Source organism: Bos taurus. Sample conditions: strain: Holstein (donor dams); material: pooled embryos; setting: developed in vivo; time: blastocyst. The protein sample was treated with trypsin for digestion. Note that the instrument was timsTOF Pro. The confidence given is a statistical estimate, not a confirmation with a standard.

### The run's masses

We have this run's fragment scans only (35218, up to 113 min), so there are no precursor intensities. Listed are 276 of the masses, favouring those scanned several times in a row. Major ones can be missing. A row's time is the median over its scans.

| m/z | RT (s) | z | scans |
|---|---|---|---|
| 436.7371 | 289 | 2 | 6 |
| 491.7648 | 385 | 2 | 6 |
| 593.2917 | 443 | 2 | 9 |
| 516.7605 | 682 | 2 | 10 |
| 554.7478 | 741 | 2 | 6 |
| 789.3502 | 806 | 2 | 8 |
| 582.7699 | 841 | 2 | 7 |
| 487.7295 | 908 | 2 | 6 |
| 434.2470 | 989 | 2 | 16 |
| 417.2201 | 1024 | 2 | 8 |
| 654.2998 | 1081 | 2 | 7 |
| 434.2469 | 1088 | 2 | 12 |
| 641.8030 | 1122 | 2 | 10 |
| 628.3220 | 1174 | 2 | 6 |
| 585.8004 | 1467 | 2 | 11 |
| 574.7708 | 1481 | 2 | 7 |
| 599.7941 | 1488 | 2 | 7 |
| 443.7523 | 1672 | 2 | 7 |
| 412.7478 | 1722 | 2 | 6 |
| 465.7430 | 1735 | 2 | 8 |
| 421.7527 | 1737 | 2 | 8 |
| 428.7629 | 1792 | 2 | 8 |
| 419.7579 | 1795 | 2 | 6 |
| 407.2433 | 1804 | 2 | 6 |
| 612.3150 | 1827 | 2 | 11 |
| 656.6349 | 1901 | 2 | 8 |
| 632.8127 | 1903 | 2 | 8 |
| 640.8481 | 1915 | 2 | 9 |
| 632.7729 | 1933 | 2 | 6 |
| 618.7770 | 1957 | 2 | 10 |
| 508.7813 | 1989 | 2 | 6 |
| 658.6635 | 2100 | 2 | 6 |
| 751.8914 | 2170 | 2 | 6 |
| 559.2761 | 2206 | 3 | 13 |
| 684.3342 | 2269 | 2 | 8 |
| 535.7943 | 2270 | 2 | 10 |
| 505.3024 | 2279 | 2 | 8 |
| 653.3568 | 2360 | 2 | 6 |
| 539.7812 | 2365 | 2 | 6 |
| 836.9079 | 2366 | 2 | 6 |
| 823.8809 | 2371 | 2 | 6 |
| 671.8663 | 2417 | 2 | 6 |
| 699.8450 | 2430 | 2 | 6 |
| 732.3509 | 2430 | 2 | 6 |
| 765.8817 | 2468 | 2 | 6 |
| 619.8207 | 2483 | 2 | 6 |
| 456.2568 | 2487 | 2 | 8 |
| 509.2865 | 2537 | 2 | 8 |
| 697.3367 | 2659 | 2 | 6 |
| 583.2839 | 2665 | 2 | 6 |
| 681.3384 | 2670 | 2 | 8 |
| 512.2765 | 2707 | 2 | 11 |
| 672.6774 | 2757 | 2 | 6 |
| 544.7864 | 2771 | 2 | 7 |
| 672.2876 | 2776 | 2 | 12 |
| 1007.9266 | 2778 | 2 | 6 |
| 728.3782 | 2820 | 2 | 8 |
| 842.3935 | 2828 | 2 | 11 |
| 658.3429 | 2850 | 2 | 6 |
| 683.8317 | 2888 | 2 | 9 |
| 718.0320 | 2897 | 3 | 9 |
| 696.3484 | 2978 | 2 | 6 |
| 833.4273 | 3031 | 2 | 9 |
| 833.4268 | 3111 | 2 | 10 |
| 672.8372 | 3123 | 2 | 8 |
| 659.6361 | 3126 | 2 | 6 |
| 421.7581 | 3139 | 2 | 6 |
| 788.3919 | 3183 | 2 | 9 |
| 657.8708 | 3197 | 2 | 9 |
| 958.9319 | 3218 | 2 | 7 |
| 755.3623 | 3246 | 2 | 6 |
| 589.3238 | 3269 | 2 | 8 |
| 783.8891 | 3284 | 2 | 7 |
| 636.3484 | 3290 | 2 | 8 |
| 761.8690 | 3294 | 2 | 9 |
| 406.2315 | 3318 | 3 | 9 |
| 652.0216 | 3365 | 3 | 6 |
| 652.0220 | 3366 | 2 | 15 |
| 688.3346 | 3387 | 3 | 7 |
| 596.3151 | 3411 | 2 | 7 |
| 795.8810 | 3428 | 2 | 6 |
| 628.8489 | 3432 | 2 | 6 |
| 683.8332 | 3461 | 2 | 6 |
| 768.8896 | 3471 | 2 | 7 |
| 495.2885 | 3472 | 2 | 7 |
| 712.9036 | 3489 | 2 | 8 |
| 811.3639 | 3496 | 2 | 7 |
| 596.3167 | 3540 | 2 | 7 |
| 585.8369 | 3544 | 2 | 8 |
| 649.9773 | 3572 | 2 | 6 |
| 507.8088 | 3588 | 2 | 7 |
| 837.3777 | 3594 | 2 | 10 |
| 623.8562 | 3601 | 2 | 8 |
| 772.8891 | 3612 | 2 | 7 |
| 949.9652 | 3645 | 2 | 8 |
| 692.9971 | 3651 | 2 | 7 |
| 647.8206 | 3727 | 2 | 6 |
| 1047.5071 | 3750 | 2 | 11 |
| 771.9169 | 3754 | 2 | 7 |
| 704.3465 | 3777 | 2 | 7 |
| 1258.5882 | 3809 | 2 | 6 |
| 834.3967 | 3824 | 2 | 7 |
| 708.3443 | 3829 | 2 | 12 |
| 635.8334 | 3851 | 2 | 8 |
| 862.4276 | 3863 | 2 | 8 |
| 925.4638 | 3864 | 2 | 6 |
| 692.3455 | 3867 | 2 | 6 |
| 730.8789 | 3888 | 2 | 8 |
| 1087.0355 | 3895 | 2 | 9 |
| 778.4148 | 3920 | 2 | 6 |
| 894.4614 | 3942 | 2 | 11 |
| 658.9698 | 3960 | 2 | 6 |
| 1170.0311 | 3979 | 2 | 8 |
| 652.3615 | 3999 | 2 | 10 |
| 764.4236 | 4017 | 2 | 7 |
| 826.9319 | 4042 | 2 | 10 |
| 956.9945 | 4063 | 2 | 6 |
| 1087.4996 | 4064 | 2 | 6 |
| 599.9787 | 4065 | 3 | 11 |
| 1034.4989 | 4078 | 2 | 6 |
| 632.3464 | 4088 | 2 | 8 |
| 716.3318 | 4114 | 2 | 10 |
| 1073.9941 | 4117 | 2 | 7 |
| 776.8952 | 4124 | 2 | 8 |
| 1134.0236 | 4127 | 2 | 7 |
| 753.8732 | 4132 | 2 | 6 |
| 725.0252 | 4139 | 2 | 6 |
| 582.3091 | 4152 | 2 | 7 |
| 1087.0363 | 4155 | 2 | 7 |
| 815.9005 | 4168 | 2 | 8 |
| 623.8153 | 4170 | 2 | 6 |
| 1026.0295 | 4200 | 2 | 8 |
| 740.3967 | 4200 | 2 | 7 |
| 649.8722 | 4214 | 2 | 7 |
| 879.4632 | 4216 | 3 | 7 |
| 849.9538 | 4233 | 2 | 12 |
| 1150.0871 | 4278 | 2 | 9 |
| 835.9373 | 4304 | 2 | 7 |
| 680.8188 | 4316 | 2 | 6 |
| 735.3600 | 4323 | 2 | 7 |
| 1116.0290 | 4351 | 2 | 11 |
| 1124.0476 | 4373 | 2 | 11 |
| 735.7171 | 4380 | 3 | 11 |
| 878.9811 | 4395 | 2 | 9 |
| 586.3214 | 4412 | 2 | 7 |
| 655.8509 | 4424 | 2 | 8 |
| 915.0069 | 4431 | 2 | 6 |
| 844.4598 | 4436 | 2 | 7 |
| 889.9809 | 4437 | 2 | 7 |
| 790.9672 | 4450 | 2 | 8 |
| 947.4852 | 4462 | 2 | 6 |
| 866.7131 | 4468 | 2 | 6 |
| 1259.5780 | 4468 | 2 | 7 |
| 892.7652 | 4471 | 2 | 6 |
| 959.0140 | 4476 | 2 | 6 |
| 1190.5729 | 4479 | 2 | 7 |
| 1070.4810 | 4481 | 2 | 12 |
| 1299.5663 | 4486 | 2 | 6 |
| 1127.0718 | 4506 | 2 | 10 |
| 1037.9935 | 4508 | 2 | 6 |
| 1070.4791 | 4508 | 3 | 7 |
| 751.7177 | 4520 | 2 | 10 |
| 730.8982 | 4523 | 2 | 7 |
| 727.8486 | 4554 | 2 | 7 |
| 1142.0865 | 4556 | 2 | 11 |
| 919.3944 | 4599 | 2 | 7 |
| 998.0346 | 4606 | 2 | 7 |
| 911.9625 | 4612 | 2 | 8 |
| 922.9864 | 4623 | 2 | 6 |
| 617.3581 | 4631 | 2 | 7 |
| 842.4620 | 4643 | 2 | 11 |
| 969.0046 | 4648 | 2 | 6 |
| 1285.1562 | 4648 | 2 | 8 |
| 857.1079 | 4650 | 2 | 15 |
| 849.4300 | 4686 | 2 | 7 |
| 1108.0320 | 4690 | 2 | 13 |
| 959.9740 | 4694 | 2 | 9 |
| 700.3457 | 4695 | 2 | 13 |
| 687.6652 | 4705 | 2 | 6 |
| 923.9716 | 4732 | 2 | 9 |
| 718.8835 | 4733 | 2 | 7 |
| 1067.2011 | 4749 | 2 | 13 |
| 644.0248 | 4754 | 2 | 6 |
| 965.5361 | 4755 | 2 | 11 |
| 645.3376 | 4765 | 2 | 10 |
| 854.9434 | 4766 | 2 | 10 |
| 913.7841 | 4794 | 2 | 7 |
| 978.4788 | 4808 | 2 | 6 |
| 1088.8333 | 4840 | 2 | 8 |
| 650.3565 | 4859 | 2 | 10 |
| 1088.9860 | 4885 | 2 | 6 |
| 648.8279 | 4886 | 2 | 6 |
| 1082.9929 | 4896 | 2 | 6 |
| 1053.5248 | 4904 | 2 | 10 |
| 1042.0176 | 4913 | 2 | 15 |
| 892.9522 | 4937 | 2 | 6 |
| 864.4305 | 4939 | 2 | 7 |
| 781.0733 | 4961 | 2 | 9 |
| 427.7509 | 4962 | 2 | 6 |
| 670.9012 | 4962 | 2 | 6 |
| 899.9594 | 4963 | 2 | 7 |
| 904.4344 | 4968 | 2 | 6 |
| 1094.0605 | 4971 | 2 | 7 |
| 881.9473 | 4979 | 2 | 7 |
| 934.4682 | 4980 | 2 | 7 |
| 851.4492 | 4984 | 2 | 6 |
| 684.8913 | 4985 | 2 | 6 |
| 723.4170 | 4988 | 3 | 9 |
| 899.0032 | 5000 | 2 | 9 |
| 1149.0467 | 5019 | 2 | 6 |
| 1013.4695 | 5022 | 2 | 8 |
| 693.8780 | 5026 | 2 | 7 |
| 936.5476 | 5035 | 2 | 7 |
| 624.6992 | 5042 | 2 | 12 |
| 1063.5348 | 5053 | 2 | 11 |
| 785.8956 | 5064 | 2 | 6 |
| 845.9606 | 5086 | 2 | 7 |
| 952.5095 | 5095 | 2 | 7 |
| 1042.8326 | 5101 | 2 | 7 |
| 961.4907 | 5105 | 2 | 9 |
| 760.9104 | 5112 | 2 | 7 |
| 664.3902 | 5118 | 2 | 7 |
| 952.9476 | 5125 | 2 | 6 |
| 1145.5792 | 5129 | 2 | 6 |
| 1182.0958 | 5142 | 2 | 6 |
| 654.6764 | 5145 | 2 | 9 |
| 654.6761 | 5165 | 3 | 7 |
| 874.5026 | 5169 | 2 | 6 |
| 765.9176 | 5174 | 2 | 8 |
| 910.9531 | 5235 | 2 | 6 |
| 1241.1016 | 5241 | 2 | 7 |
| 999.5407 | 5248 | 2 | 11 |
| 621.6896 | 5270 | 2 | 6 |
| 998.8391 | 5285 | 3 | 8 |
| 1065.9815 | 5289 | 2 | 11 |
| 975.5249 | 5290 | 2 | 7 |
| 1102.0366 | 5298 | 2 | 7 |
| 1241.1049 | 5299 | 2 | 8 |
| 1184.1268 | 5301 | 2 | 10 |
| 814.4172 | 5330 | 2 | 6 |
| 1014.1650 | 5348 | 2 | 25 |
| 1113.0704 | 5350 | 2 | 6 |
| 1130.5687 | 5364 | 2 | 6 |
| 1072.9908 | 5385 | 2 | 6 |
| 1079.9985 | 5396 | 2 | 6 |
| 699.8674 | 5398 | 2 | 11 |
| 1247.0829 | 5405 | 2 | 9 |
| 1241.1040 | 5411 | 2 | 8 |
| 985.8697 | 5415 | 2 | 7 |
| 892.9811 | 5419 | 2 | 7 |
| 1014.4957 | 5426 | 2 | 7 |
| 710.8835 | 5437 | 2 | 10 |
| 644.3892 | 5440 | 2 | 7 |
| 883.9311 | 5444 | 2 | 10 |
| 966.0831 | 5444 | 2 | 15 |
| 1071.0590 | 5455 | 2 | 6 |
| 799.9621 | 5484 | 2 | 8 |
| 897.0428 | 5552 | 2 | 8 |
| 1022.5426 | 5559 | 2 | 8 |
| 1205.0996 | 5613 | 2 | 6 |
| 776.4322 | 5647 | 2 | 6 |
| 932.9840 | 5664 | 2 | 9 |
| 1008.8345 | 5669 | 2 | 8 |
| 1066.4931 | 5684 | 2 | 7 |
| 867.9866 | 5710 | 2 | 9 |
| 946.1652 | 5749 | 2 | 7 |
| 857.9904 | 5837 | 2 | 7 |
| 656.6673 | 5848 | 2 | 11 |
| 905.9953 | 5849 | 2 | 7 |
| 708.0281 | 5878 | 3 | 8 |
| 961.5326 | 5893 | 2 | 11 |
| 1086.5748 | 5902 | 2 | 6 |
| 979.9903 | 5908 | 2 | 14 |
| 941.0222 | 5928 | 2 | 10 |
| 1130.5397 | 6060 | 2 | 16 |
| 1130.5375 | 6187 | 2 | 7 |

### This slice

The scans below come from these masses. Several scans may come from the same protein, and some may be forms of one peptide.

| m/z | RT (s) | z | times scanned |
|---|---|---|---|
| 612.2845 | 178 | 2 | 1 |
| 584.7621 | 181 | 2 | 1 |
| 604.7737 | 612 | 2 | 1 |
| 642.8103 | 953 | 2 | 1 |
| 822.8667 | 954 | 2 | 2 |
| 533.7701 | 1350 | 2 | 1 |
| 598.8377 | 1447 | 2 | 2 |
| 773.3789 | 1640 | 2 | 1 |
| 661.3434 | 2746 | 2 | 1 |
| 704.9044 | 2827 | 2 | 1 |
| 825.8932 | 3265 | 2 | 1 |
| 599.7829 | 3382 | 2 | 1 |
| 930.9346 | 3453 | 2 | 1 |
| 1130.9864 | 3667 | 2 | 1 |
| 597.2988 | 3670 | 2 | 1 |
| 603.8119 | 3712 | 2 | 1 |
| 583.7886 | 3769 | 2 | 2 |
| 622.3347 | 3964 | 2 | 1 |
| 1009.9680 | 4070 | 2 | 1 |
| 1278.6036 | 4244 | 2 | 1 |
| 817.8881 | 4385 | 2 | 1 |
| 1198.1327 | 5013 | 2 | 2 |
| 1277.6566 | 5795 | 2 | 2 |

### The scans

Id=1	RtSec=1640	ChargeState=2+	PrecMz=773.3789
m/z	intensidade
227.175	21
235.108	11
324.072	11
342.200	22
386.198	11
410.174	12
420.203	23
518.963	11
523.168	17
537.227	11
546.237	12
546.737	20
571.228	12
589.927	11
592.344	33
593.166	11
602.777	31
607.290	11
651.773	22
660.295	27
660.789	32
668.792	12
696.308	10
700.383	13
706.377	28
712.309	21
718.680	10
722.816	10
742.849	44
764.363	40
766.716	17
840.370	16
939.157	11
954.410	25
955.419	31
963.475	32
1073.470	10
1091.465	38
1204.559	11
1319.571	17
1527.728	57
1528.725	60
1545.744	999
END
Putative peptide: IIDLHNQEYSEGK (prob. 99%)
Marked peaks: 1545.744 precursor, 764.363 precursor-H2O^2, 1091.465 y9, 592.344 b5, 963.475 b8, 602.777 y10^2, 706.377 b6, 660.295 y11^2, 954.410 y8, 420.203 y4, 342.200 b3, 651.773 y11-NH3^2, 712.309 y6, 227.175 b2, 1319.571 y11, 840.370 y7, 546.237 y9^2, 1204.559 y10, 537.227 y9-H2O^2, 607.290 b10^2, 1073.470 y9-H2O

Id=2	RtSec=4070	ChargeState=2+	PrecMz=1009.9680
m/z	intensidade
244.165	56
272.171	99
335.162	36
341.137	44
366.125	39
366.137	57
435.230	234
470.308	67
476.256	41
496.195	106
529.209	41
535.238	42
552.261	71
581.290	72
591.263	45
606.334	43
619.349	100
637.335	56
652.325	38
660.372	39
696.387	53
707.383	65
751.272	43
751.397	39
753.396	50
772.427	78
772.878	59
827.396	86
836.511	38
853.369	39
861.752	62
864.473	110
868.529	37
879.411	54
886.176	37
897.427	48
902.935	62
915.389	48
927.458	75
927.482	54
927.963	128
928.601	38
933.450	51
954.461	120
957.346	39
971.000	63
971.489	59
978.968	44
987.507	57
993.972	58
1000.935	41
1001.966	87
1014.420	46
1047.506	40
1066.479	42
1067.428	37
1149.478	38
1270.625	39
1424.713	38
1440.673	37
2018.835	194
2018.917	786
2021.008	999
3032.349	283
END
Putative peptide: YSDLTEDLQTM(+15.99)SALYPR (prob. 90%)
Marked peaks: 2018.917 precursor, 435.230 y3, 954.461 y8, 619.349 y5, 272.171 y2, 827.396 y14^2, 366.125 b3, 1149.478 b10-NH3

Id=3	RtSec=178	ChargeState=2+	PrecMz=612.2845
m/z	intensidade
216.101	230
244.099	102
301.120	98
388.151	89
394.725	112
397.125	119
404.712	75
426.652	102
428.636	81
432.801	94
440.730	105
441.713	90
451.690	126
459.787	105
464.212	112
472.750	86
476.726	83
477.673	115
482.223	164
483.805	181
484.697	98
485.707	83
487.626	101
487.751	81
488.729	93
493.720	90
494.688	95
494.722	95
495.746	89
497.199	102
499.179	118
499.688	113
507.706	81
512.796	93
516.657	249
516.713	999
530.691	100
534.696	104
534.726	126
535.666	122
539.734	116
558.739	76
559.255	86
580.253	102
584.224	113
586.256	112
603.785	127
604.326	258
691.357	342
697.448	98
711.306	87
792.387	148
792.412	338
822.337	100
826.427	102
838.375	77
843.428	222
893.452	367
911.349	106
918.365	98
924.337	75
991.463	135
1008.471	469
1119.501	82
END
Putative peptide: SQDTTSQSLEK (prob. 99%)
Marked peaks: 1008.471 y9, 893.452 y8, 691.357 y6, 792.412 y7, 604.326 y5, 216.101 b2, 991.463 y9-NH3, 603.785 precursor-NH3^2, 495.746 y9-H2O^2, 1119.501 y10-NH3

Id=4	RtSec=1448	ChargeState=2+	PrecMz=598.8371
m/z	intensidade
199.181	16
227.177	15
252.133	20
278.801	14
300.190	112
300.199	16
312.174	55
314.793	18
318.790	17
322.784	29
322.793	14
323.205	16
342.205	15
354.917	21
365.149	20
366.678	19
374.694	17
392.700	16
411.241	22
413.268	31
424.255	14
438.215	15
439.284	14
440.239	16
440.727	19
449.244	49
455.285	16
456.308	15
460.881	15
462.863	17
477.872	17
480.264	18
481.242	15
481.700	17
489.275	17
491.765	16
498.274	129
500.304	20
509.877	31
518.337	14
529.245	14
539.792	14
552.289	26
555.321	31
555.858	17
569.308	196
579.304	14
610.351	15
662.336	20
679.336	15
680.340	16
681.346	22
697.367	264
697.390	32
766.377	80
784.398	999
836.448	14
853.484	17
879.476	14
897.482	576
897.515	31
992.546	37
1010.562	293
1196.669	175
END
Putative peptide: SVLLSQASVHR (prob. 99%)
Marked peaks: 784.398 y7, 897.482 y8, 1010.562 y9, 697.367 y6, 569.308 y5, 1196.669 precursor, 498.274 y4, 300.190 b3, 766.377 y7-H2O, 312.174 y2, 449.244 y8^2, 992.546 y9-H2O, 555.321 y10^2, 413.268 b4, 552.289 y5-NH3, 411.241 y3, 500.304 b5, 440.727 y8-NH3^2, 480.264 y4-H2O, 392.700 y7^2, 440.239 y8-H2O^2, 680.340 y6-NH3, 610.351 b6-H2O, 481.242 y4-NH3, 879.476 y8-H2O

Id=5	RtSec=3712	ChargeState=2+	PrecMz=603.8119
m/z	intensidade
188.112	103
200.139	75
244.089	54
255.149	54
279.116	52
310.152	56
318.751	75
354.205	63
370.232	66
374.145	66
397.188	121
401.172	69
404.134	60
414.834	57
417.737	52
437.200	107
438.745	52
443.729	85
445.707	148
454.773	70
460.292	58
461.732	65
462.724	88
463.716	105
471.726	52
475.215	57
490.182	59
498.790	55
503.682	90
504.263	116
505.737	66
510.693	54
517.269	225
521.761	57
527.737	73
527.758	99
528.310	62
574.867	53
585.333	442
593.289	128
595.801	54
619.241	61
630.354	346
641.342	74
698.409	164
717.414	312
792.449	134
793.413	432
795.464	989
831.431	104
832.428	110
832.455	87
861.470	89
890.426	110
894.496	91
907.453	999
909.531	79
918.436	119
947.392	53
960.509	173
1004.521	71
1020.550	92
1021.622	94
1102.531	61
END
Putative peptide: WLNYLEVNR (prob. 99%)
Marked peaks: 907.453 y7, 793.413 y6, 630.354 y5, 517.269 y4, 397.188 b3-NH3, 890.426 y7-NH3, 1020.550 y8

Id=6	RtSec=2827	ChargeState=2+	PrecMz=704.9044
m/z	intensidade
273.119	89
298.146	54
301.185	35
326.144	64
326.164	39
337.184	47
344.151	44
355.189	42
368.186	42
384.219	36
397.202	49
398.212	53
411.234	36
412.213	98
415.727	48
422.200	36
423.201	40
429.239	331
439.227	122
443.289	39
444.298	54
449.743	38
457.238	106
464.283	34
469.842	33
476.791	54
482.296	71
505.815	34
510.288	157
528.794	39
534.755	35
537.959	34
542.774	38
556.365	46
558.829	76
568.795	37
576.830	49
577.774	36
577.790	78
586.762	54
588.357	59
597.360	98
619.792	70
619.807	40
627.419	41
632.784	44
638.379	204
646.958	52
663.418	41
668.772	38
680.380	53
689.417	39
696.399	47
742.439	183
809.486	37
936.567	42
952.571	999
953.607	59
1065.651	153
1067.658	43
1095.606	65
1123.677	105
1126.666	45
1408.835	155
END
Putative peptide: AGSAGLPLDALKPAK (prob. 90%)
Marked peaks: 952.571 y9, 429.239 a6, 638.379 PLDALK internal, 742.439 y7, 510.288 PLDAL internal, 1065.651 y10, 439.227 b6-H2O, 457.238 b6, 597.360 y12^2, 326.144 b5-H2O, 588.357 y12-H2O^2, 476.791 y9^2, 397.202 PLDA internal, 696.399 precursor-NH3^2, 556.365 y5, 344.151 b5, 627.419 y6, 443.289 y4

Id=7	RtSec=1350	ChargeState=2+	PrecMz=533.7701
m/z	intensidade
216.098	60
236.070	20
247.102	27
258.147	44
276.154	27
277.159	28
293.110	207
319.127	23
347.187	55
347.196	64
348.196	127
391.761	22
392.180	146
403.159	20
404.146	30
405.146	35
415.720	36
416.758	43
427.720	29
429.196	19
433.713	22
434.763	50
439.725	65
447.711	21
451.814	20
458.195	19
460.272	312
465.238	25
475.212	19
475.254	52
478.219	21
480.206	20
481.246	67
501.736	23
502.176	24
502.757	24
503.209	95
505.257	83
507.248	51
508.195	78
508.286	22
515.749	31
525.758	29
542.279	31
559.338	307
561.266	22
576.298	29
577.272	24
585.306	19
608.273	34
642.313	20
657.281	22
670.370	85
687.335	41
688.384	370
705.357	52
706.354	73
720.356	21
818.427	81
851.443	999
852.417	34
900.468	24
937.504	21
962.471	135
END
Putative peptide: SQYEVIAEK (prob. 99%)
Marked peaks: 851.443 y7, 688.384 y6, 460.272 y4, 559.338 y5, 293.110 YE internal, 392.180 YEV internal, 962.471 y8-NH3, 670.370 y6-H2O, 508.195 b4, 481.246 y8-H2O^2, 347.196 y3, 216.098 b2, 258.147 y2-H2O, 276.154 y2, 720.356 b6, 480.206 a4

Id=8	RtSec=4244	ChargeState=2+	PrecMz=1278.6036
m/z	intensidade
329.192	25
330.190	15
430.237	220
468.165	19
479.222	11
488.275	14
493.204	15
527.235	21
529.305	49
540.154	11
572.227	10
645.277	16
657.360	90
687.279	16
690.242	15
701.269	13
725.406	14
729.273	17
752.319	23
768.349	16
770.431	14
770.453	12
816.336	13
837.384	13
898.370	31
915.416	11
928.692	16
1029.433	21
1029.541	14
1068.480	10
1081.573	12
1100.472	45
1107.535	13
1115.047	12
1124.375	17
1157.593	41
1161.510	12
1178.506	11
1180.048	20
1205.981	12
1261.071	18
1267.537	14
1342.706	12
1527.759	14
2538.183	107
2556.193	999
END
Putative peptide: DVNQDTLENANSVEQELQVTPGR (prob. 90%)
Marked peaks: 2556.193 precursor, 430.237 y4, 657.360 y6, 529.305 y5, 1100.472 b10, 898.370 b8-NH3, 329.192 y3, 1029.433 b9, 768.349 b7-H2O, 1527.759 y14, 770.453 y7, 1342.706 y12, 915.416 b8, 572.227 b5

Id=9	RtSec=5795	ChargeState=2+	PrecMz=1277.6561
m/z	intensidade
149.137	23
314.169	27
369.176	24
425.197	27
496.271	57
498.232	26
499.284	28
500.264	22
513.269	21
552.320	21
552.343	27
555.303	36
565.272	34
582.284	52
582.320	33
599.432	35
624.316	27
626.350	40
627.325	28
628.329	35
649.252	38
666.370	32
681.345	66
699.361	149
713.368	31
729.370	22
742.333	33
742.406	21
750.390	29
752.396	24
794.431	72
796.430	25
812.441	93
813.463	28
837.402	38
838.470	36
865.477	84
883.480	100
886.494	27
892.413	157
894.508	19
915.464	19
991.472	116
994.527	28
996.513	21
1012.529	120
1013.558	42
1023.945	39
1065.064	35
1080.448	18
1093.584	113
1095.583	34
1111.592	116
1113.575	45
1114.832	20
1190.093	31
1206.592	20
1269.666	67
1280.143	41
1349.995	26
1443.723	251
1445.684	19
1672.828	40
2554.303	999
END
Putative peptide: EALAQSVLAEVPQQVVGYFNTYK (prob. 90%)
Marked peaks: 2554.303 precursor, 1443.723 y12, 892.413 y7, 699.361 b7, 1012.529 b10, 991.472 y8, 1111.592 b11, 1093.584 b11-H2O, 883.480 b9, 812.441 b8, 865.477 b9-H2O, 794.431 b8-H2O, 681.345 b7-H2O, 582.284 b6-H2O, 713.368 y12-H2O^2, 994.527 b10-H2O, 314.169 b3, 513.269 b5

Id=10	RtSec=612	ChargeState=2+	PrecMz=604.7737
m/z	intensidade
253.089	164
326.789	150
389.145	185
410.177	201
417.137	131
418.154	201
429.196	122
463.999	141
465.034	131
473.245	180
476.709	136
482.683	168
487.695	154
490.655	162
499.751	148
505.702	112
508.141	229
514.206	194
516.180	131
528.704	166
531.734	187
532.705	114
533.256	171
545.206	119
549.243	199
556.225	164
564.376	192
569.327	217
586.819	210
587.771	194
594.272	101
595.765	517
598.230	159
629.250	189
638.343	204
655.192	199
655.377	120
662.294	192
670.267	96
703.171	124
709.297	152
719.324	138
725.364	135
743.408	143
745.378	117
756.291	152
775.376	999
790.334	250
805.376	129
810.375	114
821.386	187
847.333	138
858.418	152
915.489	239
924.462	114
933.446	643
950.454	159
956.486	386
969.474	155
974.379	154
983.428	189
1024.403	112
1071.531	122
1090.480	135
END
Putative peptide: QM(+15.99)GTLEDAEAK (prob. 90%)
Marked peaks: 775.376 y7, 933.446 y9, 595.765 precursor-H2O^2, 662.294 y6, 531.734 y10-H2O^2, 533.256 y5, 974.379 b9-NH3, 858.418 y8-H2O, 417.137 b4-NH3, 429.196 LEDA internal

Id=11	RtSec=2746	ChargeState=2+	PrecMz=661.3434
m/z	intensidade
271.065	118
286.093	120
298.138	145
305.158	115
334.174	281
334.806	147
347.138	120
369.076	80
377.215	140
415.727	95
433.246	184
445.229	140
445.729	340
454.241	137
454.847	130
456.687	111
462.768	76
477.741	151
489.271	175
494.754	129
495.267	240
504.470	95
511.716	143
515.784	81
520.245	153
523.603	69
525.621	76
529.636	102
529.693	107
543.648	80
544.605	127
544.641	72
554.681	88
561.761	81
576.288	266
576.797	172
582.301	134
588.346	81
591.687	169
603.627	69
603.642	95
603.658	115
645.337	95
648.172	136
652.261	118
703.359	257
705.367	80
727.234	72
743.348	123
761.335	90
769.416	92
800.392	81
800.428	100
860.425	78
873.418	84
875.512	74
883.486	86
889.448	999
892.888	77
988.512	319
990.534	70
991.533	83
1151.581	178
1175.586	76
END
Putative peptide: GIYVWDVEGRK (prob. 99%)
Marked peaks: 889.448 y7, 988.512 y8, 334.174 b3, 576.288 y9^2, 703.359 y6, 433.246 b4, 1151.581 y9, 489.271 y4, 445.229 y7^2, 494.754 y8^2, 588.346 y5, 1175.586 b10

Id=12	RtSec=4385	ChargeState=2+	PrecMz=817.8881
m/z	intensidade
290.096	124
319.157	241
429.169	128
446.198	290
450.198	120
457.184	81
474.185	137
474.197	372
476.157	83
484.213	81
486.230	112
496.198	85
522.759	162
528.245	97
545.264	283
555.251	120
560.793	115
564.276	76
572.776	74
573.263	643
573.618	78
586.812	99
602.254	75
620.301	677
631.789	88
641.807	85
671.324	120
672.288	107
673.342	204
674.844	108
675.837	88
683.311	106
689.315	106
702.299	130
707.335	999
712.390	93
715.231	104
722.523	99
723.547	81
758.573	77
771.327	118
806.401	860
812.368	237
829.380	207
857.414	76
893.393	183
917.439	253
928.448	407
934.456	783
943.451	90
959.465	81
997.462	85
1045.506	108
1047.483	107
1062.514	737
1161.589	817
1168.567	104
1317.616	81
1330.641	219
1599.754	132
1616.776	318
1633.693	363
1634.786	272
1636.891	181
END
Putative peptide: ASEWVQQVSGLMDGK (prob. 99%)
Marked peaks: 707.335 y7, 806.401 y8, 1161.589 y11, 934.456 y9, 1062.514 y10, 620.301 y6, 573.263 b5, 928.448 b8, 474.197 b4, 446.198 a4, 545.264 y5-H2O, 917.439 y9-NH3, 319.157 y3, 1330.641 y12-NH3, 829.380 b7, 522.759 y10-H2O^2, 450.198 y4, 555.251 b5-H2O, 1045.506 y10-NH3, 683.311 b6-H2O, 689.315 y7-H2O, 1168.567 b11-NH3, 997.462 b9-H2O, 572.776 y11-NH3^2

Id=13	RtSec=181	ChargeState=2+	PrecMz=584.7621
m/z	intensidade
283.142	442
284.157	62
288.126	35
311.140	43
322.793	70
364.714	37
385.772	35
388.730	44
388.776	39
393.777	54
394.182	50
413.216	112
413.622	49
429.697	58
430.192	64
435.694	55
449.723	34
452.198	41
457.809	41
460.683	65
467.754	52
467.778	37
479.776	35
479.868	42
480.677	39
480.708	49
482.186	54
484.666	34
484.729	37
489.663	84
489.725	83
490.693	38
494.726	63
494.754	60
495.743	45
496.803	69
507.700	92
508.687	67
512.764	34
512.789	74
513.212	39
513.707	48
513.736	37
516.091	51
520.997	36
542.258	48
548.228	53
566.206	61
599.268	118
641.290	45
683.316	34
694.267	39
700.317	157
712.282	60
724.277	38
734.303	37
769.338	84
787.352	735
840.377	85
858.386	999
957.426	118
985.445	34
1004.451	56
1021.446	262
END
Putative peptide: FYASTGEHEK (prob. 99%)
Marked peaks: 858.386 y8, 787.352 y7, 283.142 a2, 1021.446 y9, 700.317 y6, 599.268 y5, 413.216 y3, 840.377 y8-H2O, 769.338 y7-H2O, 429.697 y8^2, 1004.451 y9-NH3, 394.182 y7^2, 542.258 y4, 311.140 b2

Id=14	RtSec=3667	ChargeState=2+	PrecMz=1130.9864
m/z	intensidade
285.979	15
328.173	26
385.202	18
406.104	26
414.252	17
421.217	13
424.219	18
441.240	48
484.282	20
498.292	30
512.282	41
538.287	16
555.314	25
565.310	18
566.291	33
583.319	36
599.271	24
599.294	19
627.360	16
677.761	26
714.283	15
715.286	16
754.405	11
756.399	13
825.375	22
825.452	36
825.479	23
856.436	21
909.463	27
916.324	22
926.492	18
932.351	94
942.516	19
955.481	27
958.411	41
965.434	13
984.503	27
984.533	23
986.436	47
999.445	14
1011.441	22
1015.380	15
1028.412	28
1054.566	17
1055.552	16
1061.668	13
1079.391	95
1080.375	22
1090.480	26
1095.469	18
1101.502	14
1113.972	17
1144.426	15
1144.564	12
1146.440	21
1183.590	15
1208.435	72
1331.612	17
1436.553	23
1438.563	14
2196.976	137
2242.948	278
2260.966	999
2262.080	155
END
Putative peptide: AQQLAAELEVEMM(+31.99)ADM(+15.99)YNR (prob. 45%) / AQQLAAELEVEM(+31.99)MADM(+15.99)YNR (prob. 40%)
Marked peaks under the best match: 1079.391 y8, 1208.435 y9, 441.240 b4, 958.411 y16-H2O^2, 512.282 b5, 825.452 b8, 583.319 b6, 566.291 b6-NH3, 599.271 y4, 1436.553 y11, 424.219 b4-NH3, 565.310 b6-H2O, 1095.469 y18^2, 714.283 y5

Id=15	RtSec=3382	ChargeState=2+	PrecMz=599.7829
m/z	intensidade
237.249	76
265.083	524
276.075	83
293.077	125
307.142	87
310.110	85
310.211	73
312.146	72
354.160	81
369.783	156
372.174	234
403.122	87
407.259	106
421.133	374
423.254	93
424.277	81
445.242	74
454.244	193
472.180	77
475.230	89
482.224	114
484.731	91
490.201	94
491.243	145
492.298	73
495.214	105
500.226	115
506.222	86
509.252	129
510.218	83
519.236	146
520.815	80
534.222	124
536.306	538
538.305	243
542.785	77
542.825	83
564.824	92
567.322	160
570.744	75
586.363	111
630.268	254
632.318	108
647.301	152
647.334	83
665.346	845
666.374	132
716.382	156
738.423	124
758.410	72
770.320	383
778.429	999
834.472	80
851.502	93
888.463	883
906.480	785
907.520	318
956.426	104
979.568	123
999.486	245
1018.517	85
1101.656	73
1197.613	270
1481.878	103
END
Putative peptide: M(+31.99)EQLEEFLK (prob. 90%)
Marked peaks: 778.429 y6, 888.463 y7-H2O, 665.346 y5, 906.480 y7, 536.306 y4, 265.083 a2, 421.133 b3, 372.174 LEE internal, 519.236 LEEF internal, 509.252 y8-H2O^2, 293.077 b2, 534.222 b4, 407.259 y3, 403.122 b3-H2O, 506.222 a4, 1018.517 y8-NH3, 647.334 y5-H2O, 354.160 LEE-H2O internal, 445.242 y7-NH3^2

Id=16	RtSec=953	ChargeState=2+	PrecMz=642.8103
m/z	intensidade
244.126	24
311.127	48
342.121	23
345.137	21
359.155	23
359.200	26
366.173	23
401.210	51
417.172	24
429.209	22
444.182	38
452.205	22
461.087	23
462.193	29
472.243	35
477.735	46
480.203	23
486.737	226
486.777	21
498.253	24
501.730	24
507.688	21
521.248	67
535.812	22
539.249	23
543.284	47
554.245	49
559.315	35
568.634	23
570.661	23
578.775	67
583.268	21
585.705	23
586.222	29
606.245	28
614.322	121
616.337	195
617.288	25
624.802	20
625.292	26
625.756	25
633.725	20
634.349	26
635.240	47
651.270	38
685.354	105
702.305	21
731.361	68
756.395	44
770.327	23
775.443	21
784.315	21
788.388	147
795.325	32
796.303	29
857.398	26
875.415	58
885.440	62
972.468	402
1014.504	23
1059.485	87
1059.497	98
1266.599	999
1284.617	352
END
Putative peptide: QPSPSGDGSLSPR (prob. 99%)
Marked peaks: 972.468 y10, 486.737 y10^2, 616.337 y6, 788.388 y8, 1059.497 y11, 731.361 y7, 578.775 y12^2, 521.248 y11-H2O^2, 875.415 y9, 477.735 y10-H2O^2, 651.270 b7-H2O, 559.315 y5, 795.325 b9-H2O, 796.303 b9-NH3, 359.200 y3, 857.398 y9-H2O, 480.203 b5-NH3, 429.209 y9-H2O^2

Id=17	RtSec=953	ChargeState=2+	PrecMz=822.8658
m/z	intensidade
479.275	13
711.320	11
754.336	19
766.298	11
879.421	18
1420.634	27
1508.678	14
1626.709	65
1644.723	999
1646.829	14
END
Putative peptide: HSGPNSADTANDGFVR (prob. 60%) / something else (prob. 40%)
Marked peaks: 1420.634 y14, 754.336 y15^2, 879.421 y8, 766.298 b8

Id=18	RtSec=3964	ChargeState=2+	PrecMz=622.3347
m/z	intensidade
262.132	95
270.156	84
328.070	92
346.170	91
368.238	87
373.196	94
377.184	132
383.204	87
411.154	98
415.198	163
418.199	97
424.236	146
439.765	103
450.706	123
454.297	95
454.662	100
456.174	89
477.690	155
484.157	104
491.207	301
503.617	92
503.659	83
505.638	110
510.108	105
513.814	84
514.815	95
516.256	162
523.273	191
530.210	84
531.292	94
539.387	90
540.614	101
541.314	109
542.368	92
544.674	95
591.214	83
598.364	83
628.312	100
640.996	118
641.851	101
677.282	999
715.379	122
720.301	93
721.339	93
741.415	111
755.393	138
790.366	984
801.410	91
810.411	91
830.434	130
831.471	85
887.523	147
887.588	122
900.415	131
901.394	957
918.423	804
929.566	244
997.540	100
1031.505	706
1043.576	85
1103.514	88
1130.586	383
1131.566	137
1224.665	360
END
Putative peptide: LVIQIWDNDK (prob. 99%)
Marked peaks: 677.282 y5, 790.366 y6, 901.394 y7-NH3, 918.423 y7, 1031.505 y8, 491.207 y4, 516.256 y8^2, 900.415 y7-H2O, 450.706 y7-H2O^2, 454.297 b4

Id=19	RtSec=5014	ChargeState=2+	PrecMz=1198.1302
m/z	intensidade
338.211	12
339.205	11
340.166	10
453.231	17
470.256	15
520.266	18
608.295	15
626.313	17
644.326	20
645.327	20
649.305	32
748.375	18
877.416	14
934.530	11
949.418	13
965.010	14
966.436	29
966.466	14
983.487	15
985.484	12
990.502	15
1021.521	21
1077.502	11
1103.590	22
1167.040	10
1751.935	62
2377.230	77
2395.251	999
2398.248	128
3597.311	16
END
Putative peptide: QLIDSSPNQPLVILEVESGASAK (prob. 90%)
Marked peaks: 2395.251 precursor, 1751.935 y17, 649.305 y7, 966.436 b9-NH3, 1103.590 y11, 644.326 b6, 748.375 y8, 520.266 y6, 626.313 b6-H2O, 453.231 b4-NH3, 990.502 y10, 470.256 b4, 877.416 y9

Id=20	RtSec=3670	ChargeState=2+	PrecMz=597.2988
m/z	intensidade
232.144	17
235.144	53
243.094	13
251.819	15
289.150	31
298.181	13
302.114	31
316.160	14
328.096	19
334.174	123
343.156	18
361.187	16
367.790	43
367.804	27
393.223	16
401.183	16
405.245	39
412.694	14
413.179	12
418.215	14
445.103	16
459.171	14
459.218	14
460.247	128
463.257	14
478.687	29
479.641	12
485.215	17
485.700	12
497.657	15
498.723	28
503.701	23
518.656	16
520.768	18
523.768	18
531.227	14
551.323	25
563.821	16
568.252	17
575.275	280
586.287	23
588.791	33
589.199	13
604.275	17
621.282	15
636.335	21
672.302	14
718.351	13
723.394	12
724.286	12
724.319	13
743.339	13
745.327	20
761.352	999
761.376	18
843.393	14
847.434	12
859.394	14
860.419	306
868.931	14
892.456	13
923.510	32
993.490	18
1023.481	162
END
Against scan 11, this peptide measures about 128.09 Da lighter. Shared peaks include that scan's b3. Moved by the same mass: that scan's y5 to 460.247 (y4 here), y6 to 575.275 (y5 here), y7 to 761.352 (y6 here), y8 to 860.419 (y7 here), y9 to 1023.481 (y8 here).
Putative peptide: GIYVWDVEGR (prob. 99%)
Marked peaks: 761.352 y6, 860.419 y7, 575.275 y5, 1023.481 y8, 460.247 y4, 334.174 b3, 302.114 WD internal, 316.160 b3-H2O, 843.393 y7-NH3, 743.339 y6-H2O

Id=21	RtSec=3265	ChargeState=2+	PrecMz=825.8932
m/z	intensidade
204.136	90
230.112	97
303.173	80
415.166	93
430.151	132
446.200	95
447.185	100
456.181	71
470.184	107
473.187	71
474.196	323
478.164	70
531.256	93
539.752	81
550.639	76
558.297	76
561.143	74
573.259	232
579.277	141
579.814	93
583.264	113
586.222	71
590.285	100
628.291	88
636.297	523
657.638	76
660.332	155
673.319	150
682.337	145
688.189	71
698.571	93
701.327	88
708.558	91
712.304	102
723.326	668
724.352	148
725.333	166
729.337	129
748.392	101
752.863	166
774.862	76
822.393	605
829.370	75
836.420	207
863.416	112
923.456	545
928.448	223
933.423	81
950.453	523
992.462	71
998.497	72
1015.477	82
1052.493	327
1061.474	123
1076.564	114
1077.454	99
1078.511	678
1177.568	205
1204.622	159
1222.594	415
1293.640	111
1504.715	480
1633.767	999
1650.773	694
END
Relative to scan 12, the neutral mass is about 16.01 Da heavier. Shared peaks include scan 12's b4, b5, b7 and b8. Shifted by that mass: scan 12's y6 to 636.297, y8 to 822.393, y9 to 950.453, y10 to 1078.511.
Putative peptide: ASEWVQQVSGLM(+15.99)DGK (prob. 99%)
Marked peaks: 1650.773 precursor, 1078.511 y10, 723.326 y7, 822.393 y8, 636.297 y6, 950.453 y9, 474.196 b4, 573.259 b5, 928.448 b8, 1177.568 y11, 673.319 y12-H2O^2, 682.337 y12^2, 579.277 y5, 1061.474 y10-NH3, 446.200 a4, 531.256 y10-NH3^2, 204.136 y2, 701.327 b6, 1015.477 b9, 539.752 y10^2, 933.423 y9-NH3, 829.370 b7, 456.181 b4-H2O
Likely co-fragmented peptide: QTEAGLESTVDAFQR, charge 2, m/z 826.39; its peaks: 230.112 b2, 303.173 y2, 729.337 b7, 836.420 y7, 923.456 y8, 1052.493 y9, 1222.594 y11, 1293.640 y12

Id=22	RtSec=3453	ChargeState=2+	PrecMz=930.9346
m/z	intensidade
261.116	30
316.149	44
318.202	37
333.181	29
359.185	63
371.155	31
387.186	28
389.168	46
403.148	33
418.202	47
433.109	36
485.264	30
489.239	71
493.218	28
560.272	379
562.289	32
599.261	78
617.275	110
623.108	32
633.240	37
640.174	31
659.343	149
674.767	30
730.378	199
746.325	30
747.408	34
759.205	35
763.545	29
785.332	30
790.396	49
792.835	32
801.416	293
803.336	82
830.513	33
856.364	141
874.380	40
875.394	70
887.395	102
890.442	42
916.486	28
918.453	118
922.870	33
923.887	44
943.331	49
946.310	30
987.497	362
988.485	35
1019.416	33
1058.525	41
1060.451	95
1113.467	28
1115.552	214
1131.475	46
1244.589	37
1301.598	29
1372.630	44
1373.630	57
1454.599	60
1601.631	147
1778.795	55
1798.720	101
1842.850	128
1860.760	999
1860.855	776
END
Putative peptide: LSDATEEGAWAAVAADQR (prob. 99%)
Marked peaks: 1860.855 precursor, 560.272 y5, 987.497 y9, 801.416 y8, 1115.552 y11, 730.378 y7, 659.343 y6, 856.364 b9-H2O, 617.275 b6, 1060.451 b10, 803.336 b8, 599.261 b6-H2O, 489.239 y4, 1373.630 y13, 418.202 y3, 1131.475 b11, 316.149 b3, 1372.630 b14, 1058.525 y10, 874.380 b9, 1244.589 y12, 746.325 b7, 785.332 b8-H2O, 1301.598 b13, 1113.467 b11-H2O, 387.186 b4

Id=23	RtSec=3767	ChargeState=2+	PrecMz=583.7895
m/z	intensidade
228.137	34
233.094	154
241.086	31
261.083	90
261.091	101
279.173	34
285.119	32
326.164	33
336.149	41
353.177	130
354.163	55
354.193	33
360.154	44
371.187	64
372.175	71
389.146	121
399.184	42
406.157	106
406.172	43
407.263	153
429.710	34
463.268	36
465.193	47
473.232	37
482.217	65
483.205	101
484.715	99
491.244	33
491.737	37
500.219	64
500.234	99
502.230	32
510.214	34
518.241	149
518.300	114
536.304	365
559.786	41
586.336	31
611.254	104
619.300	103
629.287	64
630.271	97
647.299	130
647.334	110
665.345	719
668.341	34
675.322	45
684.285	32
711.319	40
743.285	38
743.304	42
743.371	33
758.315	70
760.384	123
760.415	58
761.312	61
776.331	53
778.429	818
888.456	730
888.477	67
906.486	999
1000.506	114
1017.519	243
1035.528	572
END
Relative to scan 15, this peptide measures about 31.99 Da lighter. The peaks in common include that scan's y3, y4, y5, y6 and y7. Moved by the same mass: scan 15's b2 to 261.091, b3 to 389.146, b4 to 502.230.
Putative peptide: MEQLEEFLK (prob. 99%)
Marked peaks: 906.486 y7, 778.429 y6, 665.345 y5, 1035.528 y8, 536.304 y4, 1017.519 y8-H2O, 233.094 a2, 407.263 y3, 353.177 EQL-H2O internal, 389.146 b3, 647.334 y5-H2O, 406.157 EEF internal, 261.091 b2, 500.234 EQLE internal, 372.175 LEE internal, 888.477 y7-H2O, 371.187 EQL internal, 760.415 y6-H2O, 354.163 LEE-H2O internal, 743.285 b6-NH3, 502.230 b4

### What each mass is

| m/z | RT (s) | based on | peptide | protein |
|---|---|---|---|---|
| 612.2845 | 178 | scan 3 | SQDTTSQSLEK | AHCTF1 |
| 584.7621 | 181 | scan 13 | FYASTGEHEK | MYOF |
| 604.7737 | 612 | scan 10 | QM(+15.99)GTLEDAEAK | AHCTF1 |
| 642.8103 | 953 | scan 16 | QPSPSGDGSLSPR | PPP1R14A |
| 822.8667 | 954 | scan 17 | HSGPNSADTANDGFVR (uncertain) | HNRNPF, if the peptide is right |
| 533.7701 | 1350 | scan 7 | SQYEVIAEK | KRT19 (or a close relative) |
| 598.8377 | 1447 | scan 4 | SVLLSQASVHR | OOEP |
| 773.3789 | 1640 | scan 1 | IIDLHNQEYSEGK | CTSL (or a close relative) |
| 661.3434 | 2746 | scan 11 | GIYVWDVEGRK | OAT |
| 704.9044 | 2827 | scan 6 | AGSAGLPLDALKPAK | SALL4 |
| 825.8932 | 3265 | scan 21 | ASEWVQQVSGLM(+15.99)DGK | AARS1 |
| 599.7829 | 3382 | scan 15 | M(+31.99)EQLEEFLK | OOEP |
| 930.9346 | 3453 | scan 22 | LSDATEEGAWAAVAADQR | TGM2 |
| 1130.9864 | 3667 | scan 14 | AQQLAAELEVEMM(+31.99)ADM(+15.99)YNR (site uncertain) | TIMM10 |
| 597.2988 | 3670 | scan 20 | GIYVWDVEGR | OAT |
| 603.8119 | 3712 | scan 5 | WLNYLEVNR | ACSL4 |
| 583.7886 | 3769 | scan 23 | MEQLEEFLK | OOEP |
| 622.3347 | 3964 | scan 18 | LVIQIWDNDK | MYOF |
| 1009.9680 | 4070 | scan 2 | YSDLTEDLQTM(+15.99)SALYPR | E3 ubiquitin-protein ligase RNF213 (A0A3Q1LV49) |
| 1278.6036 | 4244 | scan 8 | DVNQDTLENANSVEQELQVTPGR | AHCTF1 |
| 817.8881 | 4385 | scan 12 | ASEWVQQVSGLMDGK | AARS1 |
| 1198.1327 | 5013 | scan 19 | QLIDSSPNQPLVILEVESGASAK | AARS1 |
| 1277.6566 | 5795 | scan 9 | EALAQSVLAEVPQQVVGYFNTYK | CPNE3 |

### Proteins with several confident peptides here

- Scans 3, 8 and 10: 3 peptides of AT-hook containing transcription factor 1 (AHCTF1, A0ABI0NZI5). These scans cover residues 1335-1345, 1420-1430 and 1860-1882 of its 2311 residues.
- Scans 4, 15 and 23: 2 peptides of Oocyte-expressed protein homolog (OOEP, A0JNQ6). These scans cover residues 99-109 and 118-126 of its 140 residues.
- Scans 11 and 20: 2 peptides of Ornithine aminotransferase, mitochondrial (OAT, Q3ZCF5). These scans cover residues 67-77 of its 439 residues.
- Scans 12, 19 and 21: 2 peptides of Alanine--tRNA ligase (AARS1, A0AAA9T5V4). These scans cover residues 914-936 and 983-997 of its 1035 residues.
- Scans 13 and 18: 2 peptides of Myoferlin (MYOF, F1N3I4). These scans cover residues 1438-1447 and 1867-1876 of its 2045 residues.